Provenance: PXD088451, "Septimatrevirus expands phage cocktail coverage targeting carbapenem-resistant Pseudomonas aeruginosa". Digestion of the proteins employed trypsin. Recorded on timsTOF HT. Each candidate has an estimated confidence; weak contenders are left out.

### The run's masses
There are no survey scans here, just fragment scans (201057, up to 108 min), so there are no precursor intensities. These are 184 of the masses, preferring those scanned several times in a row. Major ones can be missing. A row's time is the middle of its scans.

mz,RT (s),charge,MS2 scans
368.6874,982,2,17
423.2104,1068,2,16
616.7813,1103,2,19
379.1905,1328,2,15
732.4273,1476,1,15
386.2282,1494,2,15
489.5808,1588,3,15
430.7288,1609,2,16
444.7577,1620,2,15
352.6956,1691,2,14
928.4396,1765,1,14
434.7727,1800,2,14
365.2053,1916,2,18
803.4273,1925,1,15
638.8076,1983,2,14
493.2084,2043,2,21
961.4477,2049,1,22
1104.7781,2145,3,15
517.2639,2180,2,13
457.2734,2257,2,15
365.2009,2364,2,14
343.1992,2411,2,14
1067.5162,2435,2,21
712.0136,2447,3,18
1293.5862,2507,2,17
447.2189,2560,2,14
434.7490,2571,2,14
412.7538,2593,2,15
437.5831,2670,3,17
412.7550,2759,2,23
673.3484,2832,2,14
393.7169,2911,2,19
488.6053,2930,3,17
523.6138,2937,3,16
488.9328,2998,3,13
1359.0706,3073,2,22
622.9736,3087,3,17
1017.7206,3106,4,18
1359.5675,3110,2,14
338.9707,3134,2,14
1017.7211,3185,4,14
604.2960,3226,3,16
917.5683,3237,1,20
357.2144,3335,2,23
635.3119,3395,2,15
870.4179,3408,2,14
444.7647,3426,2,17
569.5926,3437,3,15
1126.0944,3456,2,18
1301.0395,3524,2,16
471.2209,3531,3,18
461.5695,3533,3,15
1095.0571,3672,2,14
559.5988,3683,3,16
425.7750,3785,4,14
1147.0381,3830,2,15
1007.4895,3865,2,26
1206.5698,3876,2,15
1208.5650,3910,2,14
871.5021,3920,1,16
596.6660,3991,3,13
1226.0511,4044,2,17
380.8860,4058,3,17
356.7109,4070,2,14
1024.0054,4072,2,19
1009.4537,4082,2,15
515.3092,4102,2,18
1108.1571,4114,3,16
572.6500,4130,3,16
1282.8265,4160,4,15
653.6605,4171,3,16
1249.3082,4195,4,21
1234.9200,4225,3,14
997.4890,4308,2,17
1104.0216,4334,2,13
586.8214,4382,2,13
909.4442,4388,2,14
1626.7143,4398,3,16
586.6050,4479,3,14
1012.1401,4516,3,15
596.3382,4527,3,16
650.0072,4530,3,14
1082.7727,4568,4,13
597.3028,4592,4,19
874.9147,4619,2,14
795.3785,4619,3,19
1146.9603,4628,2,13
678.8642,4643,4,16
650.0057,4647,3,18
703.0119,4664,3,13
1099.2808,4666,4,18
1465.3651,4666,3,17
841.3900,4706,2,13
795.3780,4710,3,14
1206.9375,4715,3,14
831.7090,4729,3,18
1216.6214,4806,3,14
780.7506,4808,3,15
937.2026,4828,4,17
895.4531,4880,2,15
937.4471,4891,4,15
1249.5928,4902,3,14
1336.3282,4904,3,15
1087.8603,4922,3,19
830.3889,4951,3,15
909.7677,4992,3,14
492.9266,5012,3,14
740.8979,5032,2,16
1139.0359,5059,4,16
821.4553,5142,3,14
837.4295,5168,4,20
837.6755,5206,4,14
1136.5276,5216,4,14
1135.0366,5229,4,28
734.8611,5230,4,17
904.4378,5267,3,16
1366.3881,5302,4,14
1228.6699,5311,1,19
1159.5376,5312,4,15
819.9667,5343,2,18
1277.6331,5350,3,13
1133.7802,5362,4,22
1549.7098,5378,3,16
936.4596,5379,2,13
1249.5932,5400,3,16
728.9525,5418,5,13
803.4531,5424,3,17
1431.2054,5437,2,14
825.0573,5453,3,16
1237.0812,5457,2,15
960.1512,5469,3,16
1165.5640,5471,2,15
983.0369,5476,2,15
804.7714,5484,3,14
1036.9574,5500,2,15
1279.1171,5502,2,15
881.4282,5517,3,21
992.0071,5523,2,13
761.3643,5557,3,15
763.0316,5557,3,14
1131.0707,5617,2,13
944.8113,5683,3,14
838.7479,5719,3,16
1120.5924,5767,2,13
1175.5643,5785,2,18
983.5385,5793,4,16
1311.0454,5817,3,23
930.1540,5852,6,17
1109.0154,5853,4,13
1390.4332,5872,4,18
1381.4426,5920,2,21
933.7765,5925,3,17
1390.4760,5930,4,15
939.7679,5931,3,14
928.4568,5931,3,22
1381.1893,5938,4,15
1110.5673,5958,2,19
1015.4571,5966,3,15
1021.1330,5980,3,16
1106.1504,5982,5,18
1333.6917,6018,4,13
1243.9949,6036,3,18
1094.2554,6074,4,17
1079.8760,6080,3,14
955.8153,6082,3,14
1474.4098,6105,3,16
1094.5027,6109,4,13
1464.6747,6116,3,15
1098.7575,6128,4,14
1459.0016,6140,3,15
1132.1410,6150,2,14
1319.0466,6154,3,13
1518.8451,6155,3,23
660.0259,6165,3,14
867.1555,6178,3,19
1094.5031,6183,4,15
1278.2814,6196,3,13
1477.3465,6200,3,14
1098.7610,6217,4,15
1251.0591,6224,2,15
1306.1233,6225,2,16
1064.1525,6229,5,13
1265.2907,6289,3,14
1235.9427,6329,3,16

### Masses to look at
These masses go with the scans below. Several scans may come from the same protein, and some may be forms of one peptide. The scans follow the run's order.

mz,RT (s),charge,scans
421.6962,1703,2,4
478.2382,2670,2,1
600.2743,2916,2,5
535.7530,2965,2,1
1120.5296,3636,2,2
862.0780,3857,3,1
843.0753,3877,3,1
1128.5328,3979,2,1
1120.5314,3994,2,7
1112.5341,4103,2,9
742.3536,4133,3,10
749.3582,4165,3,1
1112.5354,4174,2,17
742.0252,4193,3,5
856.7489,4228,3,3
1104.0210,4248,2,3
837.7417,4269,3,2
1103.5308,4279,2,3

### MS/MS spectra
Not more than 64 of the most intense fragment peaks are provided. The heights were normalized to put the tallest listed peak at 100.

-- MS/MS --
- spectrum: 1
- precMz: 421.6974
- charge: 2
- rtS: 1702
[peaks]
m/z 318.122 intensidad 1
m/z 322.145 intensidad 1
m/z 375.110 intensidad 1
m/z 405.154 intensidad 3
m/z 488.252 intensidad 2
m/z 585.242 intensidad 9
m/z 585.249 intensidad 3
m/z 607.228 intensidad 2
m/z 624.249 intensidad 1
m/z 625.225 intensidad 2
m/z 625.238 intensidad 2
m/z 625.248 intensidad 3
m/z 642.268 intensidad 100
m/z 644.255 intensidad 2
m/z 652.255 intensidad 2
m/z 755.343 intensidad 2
Top hit: SLGYSC[Carbamidomethyl]R 99%
From: Virion protein (A0A6M4B745, Pseudomonas phage Epa15)
Explained peaks: 318.122 (y2-NH3); 405.154 (y3-NH3); 585.242 (y4); 624.249 (y5-H2O); 625.238 (y5-NH3); 642.268 (y5); 755.343 (y6)

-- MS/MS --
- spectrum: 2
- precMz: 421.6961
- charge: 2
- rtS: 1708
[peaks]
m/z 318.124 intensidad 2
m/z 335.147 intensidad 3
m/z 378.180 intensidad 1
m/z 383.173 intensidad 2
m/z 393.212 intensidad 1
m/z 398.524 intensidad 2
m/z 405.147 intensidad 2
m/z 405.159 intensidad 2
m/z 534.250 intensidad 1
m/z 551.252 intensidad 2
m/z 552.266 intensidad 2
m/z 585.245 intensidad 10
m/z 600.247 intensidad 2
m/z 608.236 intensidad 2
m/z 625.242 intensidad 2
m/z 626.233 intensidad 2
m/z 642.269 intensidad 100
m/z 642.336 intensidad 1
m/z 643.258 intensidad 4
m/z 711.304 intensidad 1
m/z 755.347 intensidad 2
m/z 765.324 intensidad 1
The same precursor as scan 1 and at about the same time. Shared peaks include that scan's y4, y5 and y6.
Top hit: SLGYSC[Carbamidomethyl]R 98%
From: Virion protein (A0A6M4B745, Pseudomonas phage Epa15)
Explained peaks: 318.124 (y2-NH3); 335.147 (y2); 378.180 (y6 2+); 405.159 (y3-NH3); 585.245 (y4); 625.242 (y5-NH3); 642.269 (y5); 755.347 (y6)

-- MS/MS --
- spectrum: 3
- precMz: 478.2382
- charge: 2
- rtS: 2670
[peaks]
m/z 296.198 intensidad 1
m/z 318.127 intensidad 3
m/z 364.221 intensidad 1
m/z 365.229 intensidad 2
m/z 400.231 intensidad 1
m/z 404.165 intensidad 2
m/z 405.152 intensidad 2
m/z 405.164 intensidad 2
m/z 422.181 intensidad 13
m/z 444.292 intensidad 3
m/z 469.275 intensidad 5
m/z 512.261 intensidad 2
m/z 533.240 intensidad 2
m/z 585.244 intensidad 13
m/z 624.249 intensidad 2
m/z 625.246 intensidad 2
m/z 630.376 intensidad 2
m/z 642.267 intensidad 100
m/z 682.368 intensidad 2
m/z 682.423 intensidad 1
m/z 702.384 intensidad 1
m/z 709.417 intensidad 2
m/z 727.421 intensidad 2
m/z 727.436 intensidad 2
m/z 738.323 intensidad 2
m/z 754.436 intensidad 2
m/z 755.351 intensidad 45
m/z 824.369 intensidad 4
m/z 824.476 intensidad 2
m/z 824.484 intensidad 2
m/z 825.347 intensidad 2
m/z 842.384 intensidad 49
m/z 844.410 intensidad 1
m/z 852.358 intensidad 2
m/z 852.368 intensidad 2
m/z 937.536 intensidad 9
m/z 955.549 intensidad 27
Relative to scan 1, the neutral mass is about 113.08 Da heavier. The peaks in common include scan 1's y4, y5 and y6.
Top hit: LSLGYSC[Carbamidomethyl]R 99%
From: Virion protein (A0A6M4B745, Pseudomonas phage Epa15)
Explained peaks: 296.198 (b3-H2O); 318.127 (y2-NH3); 405.152 (y3-NH3); 422.181 (y3); 585.244 (y4); 625.246 (y5-NH3); 642.267 (y5); 738.323 (y6-NH3); 755.351 (y6); 824.369 (y7-H2O); 842.384 (y7)

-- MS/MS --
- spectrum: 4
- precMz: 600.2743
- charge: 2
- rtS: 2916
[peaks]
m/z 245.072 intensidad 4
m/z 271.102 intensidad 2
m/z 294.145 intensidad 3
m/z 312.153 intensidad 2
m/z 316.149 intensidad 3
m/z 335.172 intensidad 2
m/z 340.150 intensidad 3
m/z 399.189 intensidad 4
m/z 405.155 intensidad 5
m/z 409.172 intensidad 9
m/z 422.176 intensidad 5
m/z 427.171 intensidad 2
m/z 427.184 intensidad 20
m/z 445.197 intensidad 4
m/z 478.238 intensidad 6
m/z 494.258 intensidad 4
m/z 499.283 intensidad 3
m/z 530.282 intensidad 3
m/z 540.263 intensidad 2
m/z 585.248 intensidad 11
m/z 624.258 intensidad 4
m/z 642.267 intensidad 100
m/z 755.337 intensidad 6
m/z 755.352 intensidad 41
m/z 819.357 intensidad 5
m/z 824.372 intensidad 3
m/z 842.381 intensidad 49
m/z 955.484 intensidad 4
Against scan 3, this peptide measures about 244.07 Da heavier. The peaks in common include scan 3's y3, y4, y5, y6 and y7.
Top hit: EDLSLGYSC[Carbamidomethyl]R 99%
From: Virion protein (A0A6M4B745, Pseudomonas phage Epa15)
Explained peaks: 245.072 (b2); 316.149 (int(DLS)); 340.150 (b3-H2O); 405.155 (y3-NH3); 422.176 (y3); 427.184 (b4-H2O); 445.197 (b4); 478.238 (y8 2+); 540.263 (b5-H2O); 585.248 (y4); 624.258 (y5-H2O); 642.267 (y5); 755.352 (y6); 824.372 (y7-H2O); 842.381 (y7); 955.484 (y8)

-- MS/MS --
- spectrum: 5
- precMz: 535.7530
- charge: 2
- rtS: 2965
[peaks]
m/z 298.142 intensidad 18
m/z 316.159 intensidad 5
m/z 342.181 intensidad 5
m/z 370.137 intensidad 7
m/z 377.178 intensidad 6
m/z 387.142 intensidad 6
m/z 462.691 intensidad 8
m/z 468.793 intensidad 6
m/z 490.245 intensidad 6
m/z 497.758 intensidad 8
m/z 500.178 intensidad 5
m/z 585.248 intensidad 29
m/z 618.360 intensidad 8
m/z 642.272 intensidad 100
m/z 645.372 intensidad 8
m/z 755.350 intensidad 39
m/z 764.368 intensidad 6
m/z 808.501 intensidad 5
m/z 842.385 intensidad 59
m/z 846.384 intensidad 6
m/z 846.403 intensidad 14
Relative to scan 3, this peptide measures about 115.03 Da heavier. Shared peaks include that scan's y4, y5, y6 and y7.
Top hit: DLSLGYSC[Carbamidomethyl]R 99%
From: Virion protein (A0A6M4B745, Pseudomonas phage Epa15)
Explained peaks: 298.142 (b3-H2O); 585.248 (y4); 642.272 (y5); 755.350 (y6); 842.385 (y7)

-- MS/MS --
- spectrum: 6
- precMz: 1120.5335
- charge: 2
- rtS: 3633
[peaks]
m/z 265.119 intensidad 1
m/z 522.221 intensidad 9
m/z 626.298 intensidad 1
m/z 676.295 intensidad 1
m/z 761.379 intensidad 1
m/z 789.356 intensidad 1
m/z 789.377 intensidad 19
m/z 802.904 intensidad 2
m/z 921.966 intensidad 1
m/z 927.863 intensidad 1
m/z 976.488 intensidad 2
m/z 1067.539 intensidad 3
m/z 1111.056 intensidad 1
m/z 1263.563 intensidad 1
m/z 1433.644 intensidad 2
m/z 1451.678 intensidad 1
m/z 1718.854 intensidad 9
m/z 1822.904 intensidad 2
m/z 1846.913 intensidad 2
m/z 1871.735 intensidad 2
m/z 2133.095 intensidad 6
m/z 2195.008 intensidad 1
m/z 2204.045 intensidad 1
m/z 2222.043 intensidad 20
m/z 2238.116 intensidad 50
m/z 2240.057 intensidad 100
Top hit: YTEQPGIW[Oxidation]NGTPYEVVQDK 35%
From: Virion protein (A0A6M4B745, Pseudomonas phage Epa15), if the peptide is right
Explained peaks: 265.119 (b2); 522.221 (b4); 676.295 (b6); 789.377 (b7); 1263.563 (b11); 1451.678 (y12); 1718.854 (y15); 1846.913 (y16); 2240.057 (parent)

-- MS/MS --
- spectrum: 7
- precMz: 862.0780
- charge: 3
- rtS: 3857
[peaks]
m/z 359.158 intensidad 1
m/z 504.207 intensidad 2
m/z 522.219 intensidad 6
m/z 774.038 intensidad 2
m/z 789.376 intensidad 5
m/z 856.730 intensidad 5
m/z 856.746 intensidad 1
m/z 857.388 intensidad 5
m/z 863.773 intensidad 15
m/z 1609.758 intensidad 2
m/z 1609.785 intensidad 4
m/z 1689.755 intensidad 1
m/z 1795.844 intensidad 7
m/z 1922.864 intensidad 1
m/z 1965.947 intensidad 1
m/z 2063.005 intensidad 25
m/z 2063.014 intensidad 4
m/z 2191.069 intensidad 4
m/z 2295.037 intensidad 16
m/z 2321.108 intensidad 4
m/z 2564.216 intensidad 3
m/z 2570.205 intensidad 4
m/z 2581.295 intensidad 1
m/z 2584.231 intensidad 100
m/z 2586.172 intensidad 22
Top hit: YTEQPGIWNGTPYEVVQDK[Carbamidomethyl]M[Oxidation]R 30%
From: Virion protein (A0A6M4B745, Pseudomonas phage Epa15), if the peptide is right
Explained peaks: 359.158 (int(TEQ)); 504.207 (b4-H2O); 522.219 (b4); 774.038 (y19 3+); 789.376 (b7); 1609.758 (y13); 1795.844 (y14); 1965.947 (y16); 2063.005 (y17); 2191.069 (y18)

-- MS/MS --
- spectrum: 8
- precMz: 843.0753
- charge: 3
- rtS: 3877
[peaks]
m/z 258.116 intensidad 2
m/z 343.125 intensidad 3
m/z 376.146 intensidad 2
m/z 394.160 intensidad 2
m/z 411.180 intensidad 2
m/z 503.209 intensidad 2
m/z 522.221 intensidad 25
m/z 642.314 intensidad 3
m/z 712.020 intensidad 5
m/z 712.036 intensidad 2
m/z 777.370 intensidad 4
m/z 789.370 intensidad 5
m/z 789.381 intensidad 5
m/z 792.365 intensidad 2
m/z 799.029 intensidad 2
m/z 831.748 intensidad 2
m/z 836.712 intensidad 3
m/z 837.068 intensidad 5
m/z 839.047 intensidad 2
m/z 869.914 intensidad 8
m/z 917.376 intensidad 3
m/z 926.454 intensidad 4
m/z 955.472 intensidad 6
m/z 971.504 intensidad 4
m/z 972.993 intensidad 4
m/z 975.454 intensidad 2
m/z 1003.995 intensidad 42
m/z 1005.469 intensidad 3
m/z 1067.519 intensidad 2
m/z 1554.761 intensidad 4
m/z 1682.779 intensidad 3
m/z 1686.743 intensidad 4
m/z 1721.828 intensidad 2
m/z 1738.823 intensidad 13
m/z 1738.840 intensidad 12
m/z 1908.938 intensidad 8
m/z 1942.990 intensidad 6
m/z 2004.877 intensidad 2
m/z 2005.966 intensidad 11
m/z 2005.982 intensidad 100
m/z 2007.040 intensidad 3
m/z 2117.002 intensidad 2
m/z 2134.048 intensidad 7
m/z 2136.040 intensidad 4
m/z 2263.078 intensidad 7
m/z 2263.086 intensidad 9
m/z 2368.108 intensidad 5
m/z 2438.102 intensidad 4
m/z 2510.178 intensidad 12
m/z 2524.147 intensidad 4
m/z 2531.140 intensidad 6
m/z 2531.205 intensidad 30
Top hit: YTEQPGIWNGTPYEVVQDKM[Oxidation]R 90%
From: Virion protein (A0A6M4B745, Pseudomonas phage Epa15)
Explained peaks: 376.146 (b3-H2O); 394.160 (b3); 522.221 (b4); 712.020 (y18 3+); 789.381 (b7); 837.068 (parent-H2O 3+); 869.914 (y14 2+); 926.454 (y15 2+); 975.454 (b8); 1067.519 (y18 2+); 1738.823 (y14); 1908.938 (y16); 2005.982 (y17); 2117.002 (y18-NH3); 2134.048 (y18); 2263.078 (y19)

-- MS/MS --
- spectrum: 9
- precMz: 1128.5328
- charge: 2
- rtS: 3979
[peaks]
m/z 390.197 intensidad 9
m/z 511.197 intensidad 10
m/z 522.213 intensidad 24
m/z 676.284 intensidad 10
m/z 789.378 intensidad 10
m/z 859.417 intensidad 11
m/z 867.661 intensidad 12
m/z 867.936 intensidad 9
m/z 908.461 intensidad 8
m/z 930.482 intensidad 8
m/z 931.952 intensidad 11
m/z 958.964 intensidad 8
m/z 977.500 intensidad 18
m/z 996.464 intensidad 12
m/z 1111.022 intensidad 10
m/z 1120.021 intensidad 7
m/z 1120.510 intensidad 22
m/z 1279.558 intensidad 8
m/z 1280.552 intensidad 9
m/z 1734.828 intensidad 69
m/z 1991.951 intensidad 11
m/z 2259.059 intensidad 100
Top hit: YTEQPGIW[Dioxidation]NGTPYEVVQDK 35%
From: Virion protein (A0A6M4B745, Pseudomonas phage Epa15), if the peptide is right
Explained peaks: 390.197 (y3); 522.213 (b4); 676.284 (b6); 789.378 (b7); 859.417 (y15-NH3 2+); 867.936 (y15 2+); 931.952 (y16 2+); 977.500 (y8); 996.464 (y17 2+); 1120.021 (parent-NH3 2+); 1279.558 (b11); 1280.552 (b11 M+1); 1734.828 (y15); 1991.951 (y17)

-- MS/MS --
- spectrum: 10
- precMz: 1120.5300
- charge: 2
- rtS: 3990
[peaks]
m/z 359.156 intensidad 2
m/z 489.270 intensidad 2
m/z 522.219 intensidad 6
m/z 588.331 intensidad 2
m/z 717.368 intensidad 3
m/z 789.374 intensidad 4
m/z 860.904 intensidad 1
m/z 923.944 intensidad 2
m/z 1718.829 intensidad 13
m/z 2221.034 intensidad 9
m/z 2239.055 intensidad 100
Top hit: YTEQPGIW[Oxidation]NGTPYEVVQDK 30%; alternatively YTEQPGIWNGTP[Oxidation]YEVVQDK 5%
The fragments leave the site open.
From: Virion protein (A0A6M4B745, Pseudomonas phage Epa15), if the peptide is right
Explained peaks, assuming the first: 359.156 (int(TEQ)); 489.270 (y4); 522.219 (b4); 588.331 (y5); 717.368 (y6); 789.374 (b7); 923.944 (y16 2+); 1718.829 (y15)

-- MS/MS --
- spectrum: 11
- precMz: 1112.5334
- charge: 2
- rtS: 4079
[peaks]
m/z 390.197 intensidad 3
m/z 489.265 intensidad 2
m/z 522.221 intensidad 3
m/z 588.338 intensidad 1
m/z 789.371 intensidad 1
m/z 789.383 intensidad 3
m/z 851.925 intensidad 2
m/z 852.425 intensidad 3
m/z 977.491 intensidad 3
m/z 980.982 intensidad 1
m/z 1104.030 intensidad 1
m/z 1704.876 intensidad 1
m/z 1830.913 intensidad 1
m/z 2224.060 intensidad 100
Against scan 8, this peptide measures about 303.15 Da lighter. Shared peaks include scan 8's b4 and b7. Moved by the same mass: that scan's y18 to 1830.913 (y16 here).
Top hit: YTEQPGIWNGTPYEVVQDK 90%
From: Virion protein (A0A6M4B745, Pseudomonas phage Epa15)
Explained peaks: 390.197 (y3); 489.265 (y4); 522.221 (b4); 588.338 (y5); 789.383 (b7); 851.925 (y15 2+); 852.425 (y15 2+ M+1); 977.491 (y8); 1104.030 (parent-NH3 2+); 1830.913 (y16); 2224.060 (parent)

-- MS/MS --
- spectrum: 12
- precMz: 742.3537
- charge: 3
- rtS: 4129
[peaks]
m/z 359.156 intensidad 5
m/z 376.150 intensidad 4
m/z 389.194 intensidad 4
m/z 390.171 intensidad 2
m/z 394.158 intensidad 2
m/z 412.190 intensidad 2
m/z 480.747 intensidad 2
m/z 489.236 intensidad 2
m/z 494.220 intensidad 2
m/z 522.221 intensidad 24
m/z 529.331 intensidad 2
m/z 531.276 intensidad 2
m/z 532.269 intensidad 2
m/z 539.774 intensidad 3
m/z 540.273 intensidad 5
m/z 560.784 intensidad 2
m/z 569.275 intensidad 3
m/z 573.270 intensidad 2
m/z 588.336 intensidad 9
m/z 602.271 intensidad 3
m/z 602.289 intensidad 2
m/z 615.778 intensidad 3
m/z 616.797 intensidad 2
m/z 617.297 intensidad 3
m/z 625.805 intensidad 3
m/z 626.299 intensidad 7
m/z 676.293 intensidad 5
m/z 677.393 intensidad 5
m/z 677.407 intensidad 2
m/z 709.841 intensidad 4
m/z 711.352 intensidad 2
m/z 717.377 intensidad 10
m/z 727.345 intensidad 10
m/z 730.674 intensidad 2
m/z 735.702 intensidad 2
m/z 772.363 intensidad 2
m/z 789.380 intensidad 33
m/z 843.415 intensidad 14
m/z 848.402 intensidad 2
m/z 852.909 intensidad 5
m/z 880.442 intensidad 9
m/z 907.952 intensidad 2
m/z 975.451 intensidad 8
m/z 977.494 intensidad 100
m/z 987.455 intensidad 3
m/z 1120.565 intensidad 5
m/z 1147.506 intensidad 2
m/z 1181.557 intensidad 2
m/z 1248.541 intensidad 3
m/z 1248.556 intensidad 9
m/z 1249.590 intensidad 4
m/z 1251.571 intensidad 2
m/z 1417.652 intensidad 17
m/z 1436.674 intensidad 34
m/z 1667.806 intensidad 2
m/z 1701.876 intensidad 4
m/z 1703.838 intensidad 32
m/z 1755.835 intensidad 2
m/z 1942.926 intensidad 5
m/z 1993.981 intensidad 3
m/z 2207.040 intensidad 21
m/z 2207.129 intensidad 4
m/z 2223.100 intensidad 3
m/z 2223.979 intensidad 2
Compared with scan 11, the neutral mass is about 0.99 Da heavier. Shared peaks include that scan's b4, b7, y5 and y8.
Top hit: YTEQPGIWN[Deamidated]GTPYEVVQDK 98%
From: Virion protein (A0A6M4B745, Pseudomonas phage Epa15)
Explained peaks: 359.156 (int(TEQ)); 376.150 (b3-H2O); 394.158 (b3); 489.236 (int(PYEV)); 522.221 (b4); 539.774 (y9 2+); 569.275 (int(PGIWN[Deamidated])); 588.336 (y5); 616.797 (y11-H2O 2+); 625.805 (y11 2+); 676.293 (b6); 709.841 (y12-H2O 2+); 717.377 (y6); 789.380 (b7); 843.415 (y15-H2O 2+); 880.442 (y7); 975.451 (b8); 977.494 (y8); 1147.506 (b10); 1248.556 (b11); 1436.674 (y12); 1703.838 (y15); 1942.926 (y17-H2O)

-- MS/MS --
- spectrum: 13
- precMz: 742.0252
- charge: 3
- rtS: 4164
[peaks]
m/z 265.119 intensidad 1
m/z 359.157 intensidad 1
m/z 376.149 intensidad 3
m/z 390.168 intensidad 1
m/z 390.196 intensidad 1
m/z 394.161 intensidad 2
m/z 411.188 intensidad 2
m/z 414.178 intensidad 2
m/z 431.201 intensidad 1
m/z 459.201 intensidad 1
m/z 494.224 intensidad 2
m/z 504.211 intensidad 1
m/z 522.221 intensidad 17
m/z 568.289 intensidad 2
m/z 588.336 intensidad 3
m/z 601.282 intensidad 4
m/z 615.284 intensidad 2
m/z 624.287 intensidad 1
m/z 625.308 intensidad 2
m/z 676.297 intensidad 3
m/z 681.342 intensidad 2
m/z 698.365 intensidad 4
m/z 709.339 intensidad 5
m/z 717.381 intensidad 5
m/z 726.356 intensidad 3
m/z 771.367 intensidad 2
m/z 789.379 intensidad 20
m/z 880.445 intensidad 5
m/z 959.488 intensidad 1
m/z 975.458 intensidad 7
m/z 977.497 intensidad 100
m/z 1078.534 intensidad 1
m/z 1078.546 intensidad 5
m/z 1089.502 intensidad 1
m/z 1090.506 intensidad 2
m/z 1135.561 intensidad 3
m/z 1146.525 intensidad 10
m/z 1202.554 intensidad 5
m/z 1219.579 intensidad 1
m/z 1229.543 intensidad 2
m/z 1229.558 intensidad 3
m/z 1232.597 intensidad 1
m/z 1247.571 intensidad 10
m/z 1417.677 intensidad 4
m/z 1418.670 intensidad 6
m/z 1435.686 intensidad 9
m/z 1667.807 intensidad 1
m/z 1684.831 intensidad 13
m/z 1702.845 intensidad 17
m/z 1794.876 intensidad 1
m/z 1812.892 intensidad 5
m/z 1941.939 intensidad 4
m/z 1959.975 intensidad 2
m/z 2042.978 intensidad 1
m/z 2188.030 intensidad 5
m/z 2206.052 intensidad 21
The same neutral mass as scan 11, at another charge. Recurring here: scan 11's b4, b7, y3, y5 and y8.
Top hit: YTEQPGIWNGTPYEVVQDK 99%
From: Virion protein (A0A6M4B745, Pseudomonas phage Epa15)
Explained peaks: 265.119 (b2); 359.157 (int(TEQ)); 376.149 (b3-H2O); 390.168 (int(PYE)); 390.196 (y3); 394.161 (b3); 459.201 (int(WNGT)); 494.224 (a4); 504.211 (b4-H2O); 522.221 (b4); 568.289 (y10 2+); 588.336 (y5); 625.308 (y11 2+); 676.297 (b6); 709.339 (y12-H2O 2+); 717.381 (y6); 771.367 (b7-H2O); 789.379 (b7); 880.445 (y7); 959.488 (y8-H2O); 975.458 (b8); 977.497 (y8); 1078.546 (y9); 1089.502 (b9); 1090.506 (b9 M+1); 1135.561 (y10); 1146.525 (b10); 1219.579 (a11); 1229.558 (b11-H2O); 1247.571 (b11); 1417.677 (y12-H2O); 1418.670 (y12-NH3); 1435.686 (y12); 1684.831 (y15-H2O); 1702.845 (y15); 1812.892 (y16-H2O); 1941.939 (y17-H2O); 2042.978 (y18-H2O)

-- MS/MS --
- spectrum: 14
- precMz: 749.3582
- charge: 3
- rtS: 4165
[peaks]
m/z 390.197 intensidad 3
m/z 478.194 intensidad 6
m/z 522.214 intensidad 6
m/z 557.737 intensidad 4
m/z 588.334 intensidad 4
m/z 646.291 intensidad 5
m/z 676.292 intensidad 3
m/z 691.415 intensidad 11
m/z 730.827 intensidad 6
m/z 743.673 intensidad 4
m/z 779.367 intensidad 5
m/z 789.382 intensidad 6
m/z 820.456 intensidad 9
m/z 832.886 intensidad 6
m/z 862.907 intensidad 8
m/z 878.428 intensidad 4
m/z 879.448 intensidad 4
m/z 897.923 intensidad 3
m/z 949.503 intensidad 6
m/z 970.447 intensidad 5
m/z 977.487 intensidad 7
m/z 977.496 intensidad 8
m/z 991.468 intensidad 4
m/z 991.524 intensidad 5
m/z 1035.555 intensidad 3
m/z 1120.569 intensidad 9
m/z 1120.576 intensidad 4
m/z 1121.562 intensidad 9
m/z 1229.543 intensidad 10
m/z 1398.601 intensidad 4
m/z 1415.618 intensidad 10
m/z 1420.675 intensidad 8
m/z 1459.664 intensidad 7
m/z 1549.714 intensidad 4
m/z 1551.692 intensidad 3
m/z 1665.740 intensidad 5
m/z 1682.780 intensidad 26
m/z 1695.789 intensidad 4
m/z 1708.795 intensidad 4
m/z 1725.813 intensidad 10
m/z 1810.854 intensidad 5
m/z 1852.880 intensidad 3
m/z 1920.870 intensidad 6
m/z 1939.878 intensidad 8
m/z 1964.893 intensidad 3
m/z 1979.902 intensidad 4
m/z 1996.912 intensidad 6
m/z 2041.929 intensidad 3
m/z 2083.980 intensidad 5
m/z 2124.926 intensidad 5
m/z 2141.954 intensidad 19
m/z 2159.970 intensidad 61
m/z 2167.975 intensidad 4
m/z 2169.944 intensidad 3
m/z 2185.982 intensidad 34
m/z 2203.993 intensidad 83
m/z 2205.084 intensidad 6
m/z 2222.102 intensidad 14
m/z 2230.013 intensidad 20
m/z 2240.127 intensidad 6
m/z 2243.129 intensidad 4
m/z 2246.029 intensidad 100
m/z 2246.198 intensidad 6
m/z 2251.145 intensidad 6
Top hit: YTEQPGIWNGTPYEVVQDK and a sodium ion in place of a proton (+21.982 Da), position not fixed by the fragments 40%
From: Virion protein (A0A6M4B745, Pseudomonas phage Epa15), if the peptide is right
Explained peaks: 390.197 (y3); 522.214 (b4); 588.334 (y5); 676.292 (b6); 743.673 (parent-NH3 3+); 789.382 (b7); 862.907 (y15 2+); 991.468 (y17 2+); 1229.543 (b11-H2O); 1852.880 (y16); 1964.893 (y17-NH3); 2246.029 (parent)

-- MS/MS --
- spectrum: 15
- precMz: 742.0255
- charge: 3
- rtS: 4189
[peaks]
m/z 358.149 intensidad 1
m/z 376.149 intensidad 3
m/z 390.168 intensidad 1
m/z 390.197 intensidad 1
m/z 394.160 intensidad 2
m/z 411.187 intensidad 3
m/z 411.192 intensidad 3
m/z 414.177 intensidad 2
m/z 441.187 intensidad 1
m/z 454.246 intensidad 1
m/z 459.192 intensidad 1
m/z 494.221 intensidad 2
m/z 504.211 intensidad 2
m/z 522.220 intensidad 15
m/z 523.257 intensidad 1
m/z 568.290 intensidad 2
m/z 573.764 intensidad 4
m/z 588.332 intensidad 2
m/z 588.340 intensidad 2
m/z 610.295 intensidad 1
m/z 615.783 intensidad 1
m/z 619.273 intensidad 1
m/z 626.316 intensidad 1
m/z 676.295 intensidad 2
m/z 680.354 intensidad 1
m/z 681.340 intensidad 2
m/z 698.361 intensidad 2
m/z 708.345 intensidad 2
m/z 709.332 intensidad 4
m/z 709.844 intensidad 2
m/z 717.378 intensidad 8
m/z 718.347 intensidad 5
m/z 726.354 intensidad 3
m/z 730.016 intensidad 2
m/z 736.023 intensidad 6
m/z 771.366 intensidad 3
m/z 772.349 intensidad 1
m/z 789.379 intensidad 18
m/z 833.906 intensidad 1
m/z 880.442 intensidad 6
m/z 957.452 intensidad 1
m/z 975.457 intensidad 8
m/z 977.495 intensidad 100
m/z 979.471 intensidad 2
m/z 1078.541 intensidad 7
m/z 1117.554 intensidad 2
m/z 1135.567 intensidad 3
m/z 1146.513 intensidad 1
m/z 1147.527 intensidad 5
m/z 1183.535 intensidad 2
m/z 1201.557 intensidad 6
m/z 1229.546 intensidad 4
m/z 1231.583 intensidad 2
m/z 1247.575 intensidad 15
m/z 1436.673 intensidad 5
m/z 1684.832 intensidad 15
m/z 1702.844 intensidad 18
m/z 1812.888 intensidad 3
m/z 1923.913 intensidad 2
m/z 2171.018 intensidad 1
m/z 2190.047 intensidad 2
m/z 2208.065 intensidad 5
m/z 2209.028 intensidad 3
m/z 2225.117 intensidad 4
Same precursor as scan 13 and at about the same time. The peaks in common include that scan's y5, y6, y7, y8, y9, y10, y10 2+ and y15.
Top hit: YTEQPGIWNGTPYEVVQDK 99%
From: Virion protein (A0A6M4B745, Pseudomonas phage Epa15)
Explained peaks: 358.149 (int(WNG)); 376.149 (b3-H2O); 390.168 (int(PYE)); 390.197 (y3); 394.160 (b3); 454.246 (int(PGIW)); 504.211 (b4-H2O); 522.220 (b4); 568.290 (y10 2+); 588.332 (y5); 619.273 (b5); 676.295 (b6); 717.378 (y6); 718.347 (y12 2+); 736.023 (parent-H2O 3+); 771.366 (b7-H2O); 772.349 (b7-NH3); 789.379 (b7); 880.442 (y7); 957.452 (b8-H2O); 975.457 (b8); 977.495 (y8); 1078.541 (y9); 1117.554 (y10-H2O); 1135.567 (y10); 1146.513 (b10); 1247.575 (b11); 1684.832 (y15-H2O); 1702.844 (y15); 1812.888 (y16-H2O)

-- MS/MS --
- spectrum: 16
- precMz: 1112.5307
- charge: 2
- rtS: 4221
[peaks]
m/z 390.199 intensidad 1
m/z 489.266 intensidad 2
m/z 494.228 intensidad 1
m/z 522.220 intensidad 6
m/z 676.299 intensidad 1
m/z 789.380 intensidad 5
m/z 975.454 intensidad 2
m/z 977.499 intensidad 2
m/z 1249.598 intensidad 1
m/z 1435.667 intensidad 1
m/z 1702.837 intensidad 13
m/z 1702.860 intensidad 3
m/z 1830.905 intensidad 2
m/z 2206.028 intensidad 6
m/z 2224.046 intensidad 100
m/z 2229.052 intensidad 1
The same precursor as scan 11, but 2 min later. The peaks in common include scan 11's b4, b7, y3, y4, y8 and y16.
Top hit: YTEQPGIWNGTPYEVVQDK 90%
From: Virion protein (A0A6M4B745, Pseudomonas phage Epa15)
Explained peaks: 390.199 (y3); 489.266 (y4); 494.228 (a4); 522.220 (b4); 676.299 (b6); 789.380 (b7); 975.454 (b8); 977.499 (y8); 1249.598 (y11); 1435.667 (y12); 1702.837 (y15); 1830.905 (y16); 2224.046 (parent)

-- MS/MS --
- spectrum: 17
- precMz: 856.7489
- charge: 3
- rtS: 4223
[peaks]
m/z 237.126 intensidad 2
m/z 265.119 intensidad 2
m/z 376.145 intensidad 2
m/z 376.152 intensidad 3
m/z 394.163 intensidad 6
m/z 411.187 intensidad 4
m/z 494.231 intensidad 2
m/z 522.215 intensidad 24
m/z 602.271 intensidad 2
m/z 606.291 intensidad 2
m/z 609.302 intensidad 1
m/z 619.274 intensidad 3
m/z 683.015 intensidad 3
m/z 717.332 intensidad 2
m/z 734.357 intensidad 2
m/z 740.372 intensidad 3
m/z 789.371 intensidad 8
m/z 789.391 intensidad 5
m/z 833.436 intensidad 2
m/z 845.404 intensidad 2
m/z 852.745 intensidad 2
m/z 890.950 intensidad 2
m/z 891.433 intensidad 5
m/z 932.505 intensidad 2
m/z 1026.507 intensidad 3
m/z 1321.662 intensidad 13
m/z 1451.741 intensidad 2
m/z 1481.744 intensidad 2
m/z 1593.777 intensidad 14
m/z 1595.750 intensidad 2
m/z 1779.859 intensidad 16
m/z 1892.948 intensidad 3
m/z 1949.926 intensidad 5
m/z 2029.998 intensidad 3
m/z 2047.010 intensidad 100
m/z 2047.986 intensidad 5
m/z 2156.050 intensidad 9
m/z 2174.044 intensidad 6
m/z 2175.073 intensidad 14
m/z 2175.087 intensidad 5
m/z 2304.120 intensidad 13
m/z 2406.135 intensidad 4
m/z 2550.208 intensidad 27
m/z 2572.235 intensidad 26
Against scan 8, the neutral mass is about 41.02 Da heavier. Shared peaks include that scan's b3, b4 and b7. Moved by the same mass: that scan's y14 to 1779.859, y17 to 2047.010, y18 to 2175.073, y19 to 2304.120.
Top hit: YTEQPGIWNGTPYEVVQDK[Carbamidomethyl]MR 60%; alternatively YTEQPGIWNGTPYEVVQDKM[Carbamidomethyl]R 10%; alternatively YTEQPGIWNGTPYEVVQD[Carbamidomethyl]KMR 5%
The fragments leave the site open.
From: Virion protein (A0A6M4B745, Pseudomonas phage Epa15), if the peptide is right
Explained peaks, assuming the first: 237.126 (a2); 265.119 (b2); 376.152 (b3-H2O); 394.163 (b3); 522.215 (b4); 619.274 (b5); 717.332 (y5-NH3); 734.357 (y5); 740.372 (y12 2+); 789.371 (b7); 833.436 (y6); 932.505 (y7); 1321.662 (y10); 1593.777 (y13); 1779.859 (y14); 1892.948 (y15); 2029.998 (y17-NH3); 2047.010 (y17); 2175.073 (y18); 2304.120 (y19)

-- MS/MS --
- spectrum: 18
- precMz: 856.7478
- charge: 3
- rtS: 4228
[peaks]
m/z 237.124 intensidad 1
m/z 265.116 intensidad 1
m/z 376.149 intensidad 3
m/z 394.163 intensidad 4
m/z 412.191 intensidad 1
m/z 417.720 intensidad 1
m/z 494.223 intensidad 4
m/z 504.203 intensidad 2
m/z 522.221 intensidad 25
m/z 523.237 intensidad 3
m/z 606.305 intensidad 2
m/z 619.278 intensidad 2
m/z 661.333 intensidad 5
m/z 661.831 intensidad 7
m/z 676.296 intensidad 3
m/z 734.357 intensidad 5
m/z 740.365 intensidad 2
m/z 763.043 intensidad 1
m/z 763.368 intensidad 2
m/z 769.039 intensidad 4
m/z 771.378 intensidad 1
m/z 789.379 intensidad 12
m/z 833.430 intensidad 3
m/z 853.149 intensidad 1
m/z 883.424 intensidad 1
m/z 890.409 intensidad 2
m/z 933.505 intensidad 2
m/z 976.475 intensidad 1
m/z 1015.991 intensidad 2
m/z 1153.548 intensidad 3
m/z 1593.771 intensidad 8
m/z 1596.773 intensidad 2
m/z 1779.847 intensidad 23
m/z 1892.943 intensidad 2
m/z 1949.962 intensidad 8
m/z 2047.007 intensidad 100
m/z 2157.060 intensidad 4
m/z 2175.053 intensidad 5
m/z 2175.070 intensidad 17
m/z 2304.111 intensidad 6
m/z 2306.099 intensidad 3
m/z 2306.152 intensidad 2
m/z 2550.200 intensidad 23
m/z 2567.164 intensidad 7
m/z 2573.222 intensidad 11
Against scan 8, the neutral mass is about 41.02 Da heavier. Recurring here: that scan's b3, b4 and b7. Moved by the same mass: scan 8's y14 to 1779.847, y16 to 1949.962, y17 to 2047.007, y18 to 2175.070, y19 to 2304.111.
Top hit: YTEQPGIWNGTPYEVVQDK[Carbamidomethyl]MR 60%; alternatively YTEQPGIWNGTPYEVVQDKM[Carbamidomethyl]R 10%; alternatively YTEQPGIWNGTPYEVVQD[Carbamidomethyl]KMR 5%
The fragments leave the site open.
From: Virion protein (A0A6M4B745, Pseudomonas phage Epa15), if the peptide is right
Explained peaks, assuming the first: 237.124 (a2); 265.116 (b2); 376.149 (b3-H2O); 394.163 (b3); 494.223 (a4); 504.203 (b4-H2O); 522.221 (b4); 606.305 (y4); 619.278 (b5); 661.333 (y10 2+); 661.831 (y10 2+ M+1); 676.296 (b6); 734.357 (y5); 740.365 (y12 2+); 771.378 (b7-H2O); 789.379 (b7); 833.430 (y6); 1593.771 (y13); 1779.847 (y14); 1892.943 (y15); 1949.962 (y16); 2047.007 (y17); 2157.060 (y18-H2O); 2175.070 (y18); 2304.111 (y19)

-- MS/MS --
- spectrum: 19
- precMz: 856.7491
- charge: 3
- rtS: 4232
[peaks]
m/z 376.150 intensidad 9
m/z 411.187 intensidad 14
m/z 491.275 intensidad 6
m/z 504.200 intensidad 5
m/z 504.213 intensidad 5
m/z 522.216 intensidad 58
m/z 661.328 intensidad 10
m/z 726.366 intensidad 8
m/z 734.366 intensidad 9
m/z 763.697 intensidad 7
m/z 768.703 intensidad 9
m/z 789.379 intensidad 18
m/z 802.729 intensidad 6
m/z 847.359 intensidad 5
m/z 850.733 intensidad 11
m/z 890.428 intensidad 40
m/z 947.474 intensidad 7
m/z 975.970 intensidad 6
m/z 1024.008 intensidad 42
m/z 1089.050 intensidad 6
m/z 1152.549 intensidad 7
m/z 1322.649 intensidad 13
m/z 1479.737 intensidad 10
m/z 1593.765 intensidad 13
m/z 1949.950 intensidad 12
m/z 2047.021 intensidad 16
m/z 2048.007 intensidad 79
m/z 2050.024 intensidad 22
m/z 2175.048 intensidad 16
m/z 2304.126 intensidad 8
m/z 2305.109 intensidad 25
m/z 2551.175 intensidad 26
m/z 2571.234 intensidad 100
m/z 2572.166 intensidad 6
Against scan 8, this peptide measures about 41.02 Da heavier. Recurring here: that scan's b4 and b7. Moved by the same mass, divided by the ion's charge: that scan's y14 2+ to 890.428, y16 to 1949.950, y17 to 2047.021, y18 to 2175.048, y19 to 2304.126.
Top hit: YTEQPGIWNGTPYEVVQDK[Carbamidomethyl]MR 65%; alternatively YTEQPGIWNGTPYEVVQDKM[Carbamidomethyl]R 5%
The fragments leave the site open.
From: Virion protein (A0A6M4B745, Pseudomonas phage Epa15), if the peptide is right
Explained peaks, assuming the first: 376.150 (b3-H2O); 491.275 (y3); 504.213 (b4-H2O); 522.216 (b4); 661.328 (y10 2+); 734.366 (y5); 768.703 (y19 3+); 789.379 (b7); 850.733 (parent-H2O 3+); 890.428 (y14 2+); 1024.008 (y17 2+); 1152.549 (y19 2+); 1479.737 (y12); 1593.765 (y13); 1949.950 (y16); 2047.021 (y17); 2175.048 (y18); 2304.126 (y19)

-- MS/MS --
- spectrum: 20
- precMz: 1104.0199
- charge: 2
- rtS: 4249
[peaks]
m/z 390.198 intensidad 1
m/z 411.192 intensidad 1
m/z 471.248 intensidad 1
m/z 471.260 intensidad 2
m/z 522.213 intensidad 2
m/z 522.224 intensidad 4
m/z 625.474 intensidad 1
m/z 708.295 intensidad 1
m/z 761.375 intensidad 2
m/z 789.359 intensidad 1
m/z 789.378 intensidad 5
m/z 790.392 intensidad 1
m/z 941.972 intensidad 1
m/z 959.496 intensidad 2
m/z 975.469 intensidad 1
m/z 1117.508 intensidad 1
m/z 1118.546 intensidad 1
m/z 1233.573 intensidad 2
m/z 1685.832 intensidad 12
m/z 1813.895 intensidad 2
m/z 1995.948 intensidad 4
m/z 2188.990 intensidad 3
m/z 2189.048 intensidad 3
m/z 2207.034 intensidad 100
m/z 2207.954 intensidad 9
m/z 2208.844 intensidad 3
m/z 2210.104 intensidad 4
Top hit: YTEQPGIWN[Ammonia-loss]GTPYEVVQDK 30%
From: Virion protein (A0A6M4B745, Pseudomonas phage Epa15), if the peptide is right
Explained peaks: 390.198 (y3); 471.260 (y4-H2O); 522.224 (b4); 789.378 (b7); 959.496 (y8-H2O); 975.469 (b8); 1118.546 (y10-NH3); 1685.832 (y15); 1813.895 (y16)

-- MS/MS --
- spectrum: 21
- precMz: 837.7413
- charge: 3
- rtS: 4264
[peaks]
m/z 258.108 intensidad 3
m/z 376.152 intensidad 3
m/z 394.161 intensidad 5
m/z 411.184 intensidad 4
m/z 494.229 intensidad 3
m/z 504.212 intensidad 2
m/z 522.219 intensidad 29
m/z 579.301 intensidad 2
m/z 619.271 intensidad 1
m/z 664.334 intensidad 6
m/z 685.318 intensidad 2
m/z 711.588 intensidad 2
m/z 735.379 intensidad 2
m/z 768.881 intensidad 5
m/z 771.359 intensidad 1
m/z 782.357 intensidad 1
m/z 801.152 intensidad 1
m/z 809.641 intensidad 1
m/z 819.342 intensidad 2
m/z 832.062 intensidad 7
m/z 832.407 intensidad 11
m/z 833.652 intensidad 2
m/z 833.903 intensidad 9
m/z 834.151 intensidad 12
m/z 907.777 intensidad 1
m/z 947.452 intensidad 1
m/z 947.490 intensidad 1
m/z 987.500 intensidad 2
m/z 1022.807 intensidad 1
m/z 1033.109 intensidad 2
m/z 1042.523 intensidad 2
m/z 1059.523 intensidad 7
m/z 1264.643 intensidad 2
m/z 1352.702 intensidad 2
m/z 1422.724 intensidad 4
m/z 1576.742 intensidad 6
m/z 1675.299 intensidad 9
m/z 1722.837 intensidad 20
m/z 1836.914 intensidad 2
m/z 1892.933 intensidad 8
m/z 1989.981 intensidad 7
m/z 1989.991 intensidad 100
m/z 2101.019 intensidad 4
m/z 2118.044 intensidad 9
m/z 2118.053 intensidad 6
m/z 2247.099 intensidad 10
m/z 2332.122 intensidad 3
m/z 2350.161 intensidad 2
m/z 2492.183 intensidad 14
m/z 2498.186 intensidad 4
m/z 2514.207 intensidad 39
Compared with scan 8, the neutral mass is about 16.00 Da lighter. Shared peaks include scan 8's b3 and b4. Moved by the same mass, divided by the ion's charge: that scan's y14 to 1722.837, y16 to 1892.933, y17 to 1989.981, y18 to 2118.044, y18 2+ to 1059.523.
Top hit: YTEQPGIWNGTPYEVVQDKMR 90%
From: Virion protein (A0A6M4B745, Pseudomonas phage Epa15)
Explained peaks: 376.152 (b3-H2O); 394.161 (b3); 494.229 (a4); 504.212 (b4-H2O); 522.219 (b4); 619.271 (b5); 768.881 (y13 2+); 771.359 (b7-H2O); 832.062 (parent-NH3 3+); 987.500 (y8-NH3); 1059.523 (y18 2+); 1264.643 (y10); 1422.724 (y12); 1722.837 (y14); 1892.933 (y16); 1989.981 (y17); 2101.019 (y18-NH3); 2118.044 (y18); 2247.099 (y19)

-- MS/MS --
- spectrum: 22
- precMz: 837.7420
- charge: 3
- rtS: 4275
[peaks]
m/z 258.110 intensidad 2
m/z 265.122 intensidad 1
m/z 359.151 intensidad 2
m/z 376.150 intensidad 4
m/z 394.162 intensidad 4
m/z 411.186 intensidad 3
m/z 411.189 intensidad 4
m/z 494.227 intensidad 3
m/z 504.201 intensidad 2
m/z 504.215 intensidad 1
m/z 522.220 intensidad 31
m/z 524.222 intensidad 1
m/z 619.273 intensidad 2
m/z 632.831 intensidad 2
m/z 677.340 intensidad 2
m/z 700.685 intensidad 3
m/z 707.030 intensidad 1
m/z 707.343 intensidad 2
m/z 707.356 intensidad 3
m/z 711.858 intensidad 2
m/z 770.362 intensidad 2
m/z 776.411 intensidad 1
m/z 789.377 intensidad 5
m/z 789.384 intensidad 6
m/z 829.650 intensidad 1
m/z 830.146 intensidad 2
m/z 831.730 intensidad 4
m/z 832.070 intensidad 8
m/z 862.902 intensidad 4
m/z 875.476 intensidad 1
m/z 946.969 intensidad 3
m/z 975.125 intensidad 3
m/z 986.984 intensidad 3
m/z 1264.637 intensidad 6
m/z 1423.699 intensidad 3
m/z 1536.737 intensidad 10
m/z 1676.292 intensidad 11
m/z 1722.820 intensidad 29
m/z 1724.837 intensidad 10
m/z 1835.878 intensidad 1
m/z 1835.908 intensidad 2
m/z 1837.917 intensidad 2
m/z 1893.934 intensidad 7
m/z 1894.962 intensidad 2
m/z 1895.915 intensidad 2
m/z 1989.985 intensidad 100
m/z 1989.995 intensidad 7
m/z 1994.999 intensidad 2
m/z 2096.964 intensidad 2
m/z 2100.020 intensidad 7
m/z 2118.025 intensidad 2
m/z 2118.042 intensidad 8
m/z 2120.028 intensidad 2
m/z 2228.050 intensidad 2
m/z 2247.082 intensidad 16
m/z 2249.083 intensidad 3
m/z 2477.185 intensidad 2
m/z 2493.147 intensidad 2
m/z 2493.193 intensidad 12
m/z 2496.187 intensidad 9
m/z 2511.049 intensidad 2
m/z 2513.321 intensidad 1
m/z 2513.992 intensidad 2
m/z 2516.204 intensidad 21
Same precursor as scan 21 and at about the same time. The peaks in common include that scan's b3, b4, b5, y10, y14, y17, y18 and y19.
Top hit: YTEQPGIWNGTPYEVVQDKMR 99%
From: Virion protein (A0A6M4B745, Pseudomonas phage Epa15)
Explained peaks: 258.110 (int(EQ)); 265.122 (b2); 376.150 (b3-H2O); 394.162 (b3); 494.227 (a4); 522.220 (b4); 619.273 (b5); 677.340 (y5); 711.858 (y12 2+); 776.411 (y6); 789.377 (b7); 831.730 (parent-H2O 3+); 832.070 (parent-NH3 3+); 875.476 (y7); 946.969 (y16 2+); 986.984 (y17-NH3 2+); 1264.637 (y10); 1536.737 (y13); 1722.820 (y14); 1835.908 (y15); 1989.985 (y17); 2100.020 (y18-H2O); 2118.042 (y18); 2247.082 (y19)

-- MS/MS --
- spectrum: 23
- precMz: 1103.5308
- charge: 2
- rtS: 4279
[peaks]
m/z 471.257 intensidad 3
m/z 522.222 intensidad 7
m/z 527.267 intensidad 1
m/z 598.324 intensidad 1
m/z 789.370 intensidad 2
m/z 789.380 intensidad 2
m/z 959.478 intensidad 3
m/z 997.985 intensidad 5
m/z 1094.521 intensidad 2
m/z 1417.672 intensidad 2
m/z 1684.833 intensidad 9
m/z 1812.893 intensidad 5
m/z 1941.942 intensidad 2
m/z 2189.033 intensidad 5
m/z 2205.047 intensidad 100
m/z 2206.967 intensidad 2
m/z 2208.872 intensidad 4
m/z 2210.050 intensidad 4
Top hit: YTEQPGIWNGTPYEVVQD[Dehydrated]K 35%
From: Virion protein (A0A6M4B745, Pseudomonas phage Epa15), if the peptide is right
Explained peaks: 471.257 (y4); 522.222 (b4); 789.380 (b7); 959.478 (y8); 1094.521 (parent-H2O 2+); 1417.672 (y12); 1684.833 (y15); 1812.893 (y16); 1941.942 (y17)

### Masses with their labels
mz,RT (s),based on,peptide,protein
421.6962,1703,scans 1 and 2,SLGYSC[Carbamidomethyl]R,Virion protein (A0A6M4B745)
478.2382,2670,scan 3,LSLGYSC[Carbamidomethyl]R,Virion protein (A0A6M4B745)
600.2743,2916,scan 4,EDLSLGYSC[Carbamidomethyl]R,Virion protein (A0A6M4B745)
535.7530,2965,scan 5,DLSLGYSC[Carbamidomethyl]R,Virion protein (A0A6M4B745)
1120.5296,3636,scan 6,YTEQPGIW[Oxidation]NGTPYEVVQDK (only a guess),"Virion protein (A0A6M4B745), if the peptide is right"
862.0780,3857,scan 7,YTEQPGIWNGTPYEVVQDK[Carbamidomethyl]M[Oxidation]R (only a guess),"Virion protein (A0A6M4B745), if the peptide is right"
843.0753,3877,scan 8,YTEQPGIWNGTPYEVVQDKM[Oxidation]R,Virion protein (A0A6M4B745)
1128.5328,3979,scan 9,YTEQPGIW[Dioxidation]NGTPYEVVQDK (only a guess),"Virion protein (A0A6M4B745), if the peptide is right"
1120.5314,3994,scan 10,YTEQPGIW[Oxidation]NGTPYEVVQDK (only a guess),"Virion protein (A0A6M4B745), if the peptide is right"
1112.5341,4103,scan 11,YTEQPGIWNGTPYEVVQDK,Virion protein (A0A6M4B745)
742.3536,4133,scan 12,YTEQPGIWN[Deamidated]GTPYEVVQDK,Virion protein (A0A6M4B745)
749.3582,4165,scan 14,YTEQPGIWNGTPYEVVQDK with a sodium ion in place of a proton (+21.982 Da) (unlocalised) (only a guess),"Virion protein (A0A6M4B745), if the peptide is right"
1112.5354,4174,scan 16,YTEQPGIWNGTPYEVVQDK,Virion protein (A0A6M4B745)
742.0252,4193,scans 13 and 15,YTEQPGIWNGTPYEVVQDK,Virion protein (A0A6M4B745)
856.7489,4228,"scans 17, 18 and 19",YTEQPGIWNGTPYEVVQDK[Carbamidomethyl]MR (uncertain),"Virion protein (A0A6M4B745), if the peptide is right"
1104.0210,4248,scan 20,YTEQPGIWN[Ammonia-loss]GTPYEVVQDK (only a guess),"Virion protein (A0A6M4B745), if the peptide is right"
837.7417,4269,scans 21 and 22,YTEQPGIWNGTPYEVVQDKMR,Virion protein (A0A6M4B745)
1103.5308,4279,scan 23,YTEQPGIWNGTPYEVVQD[Dehydrated]K (only a guess),"Virion protein (A0A6M4B745), if the peptide is right"

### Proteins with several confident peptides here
- Scans 1, 2, 3, 4, 5, 8, 11, 12, 13, 15, 16, 21 and 22: 6 peptides of Virion protein (A0A6M4B745, Pseudomonas phage Epa15). These scans cover residues 126-156 of its 477 residues. Scans 6, 7, 9, 10, 14, 17, 18, 19, 20 and 23 may belong here too.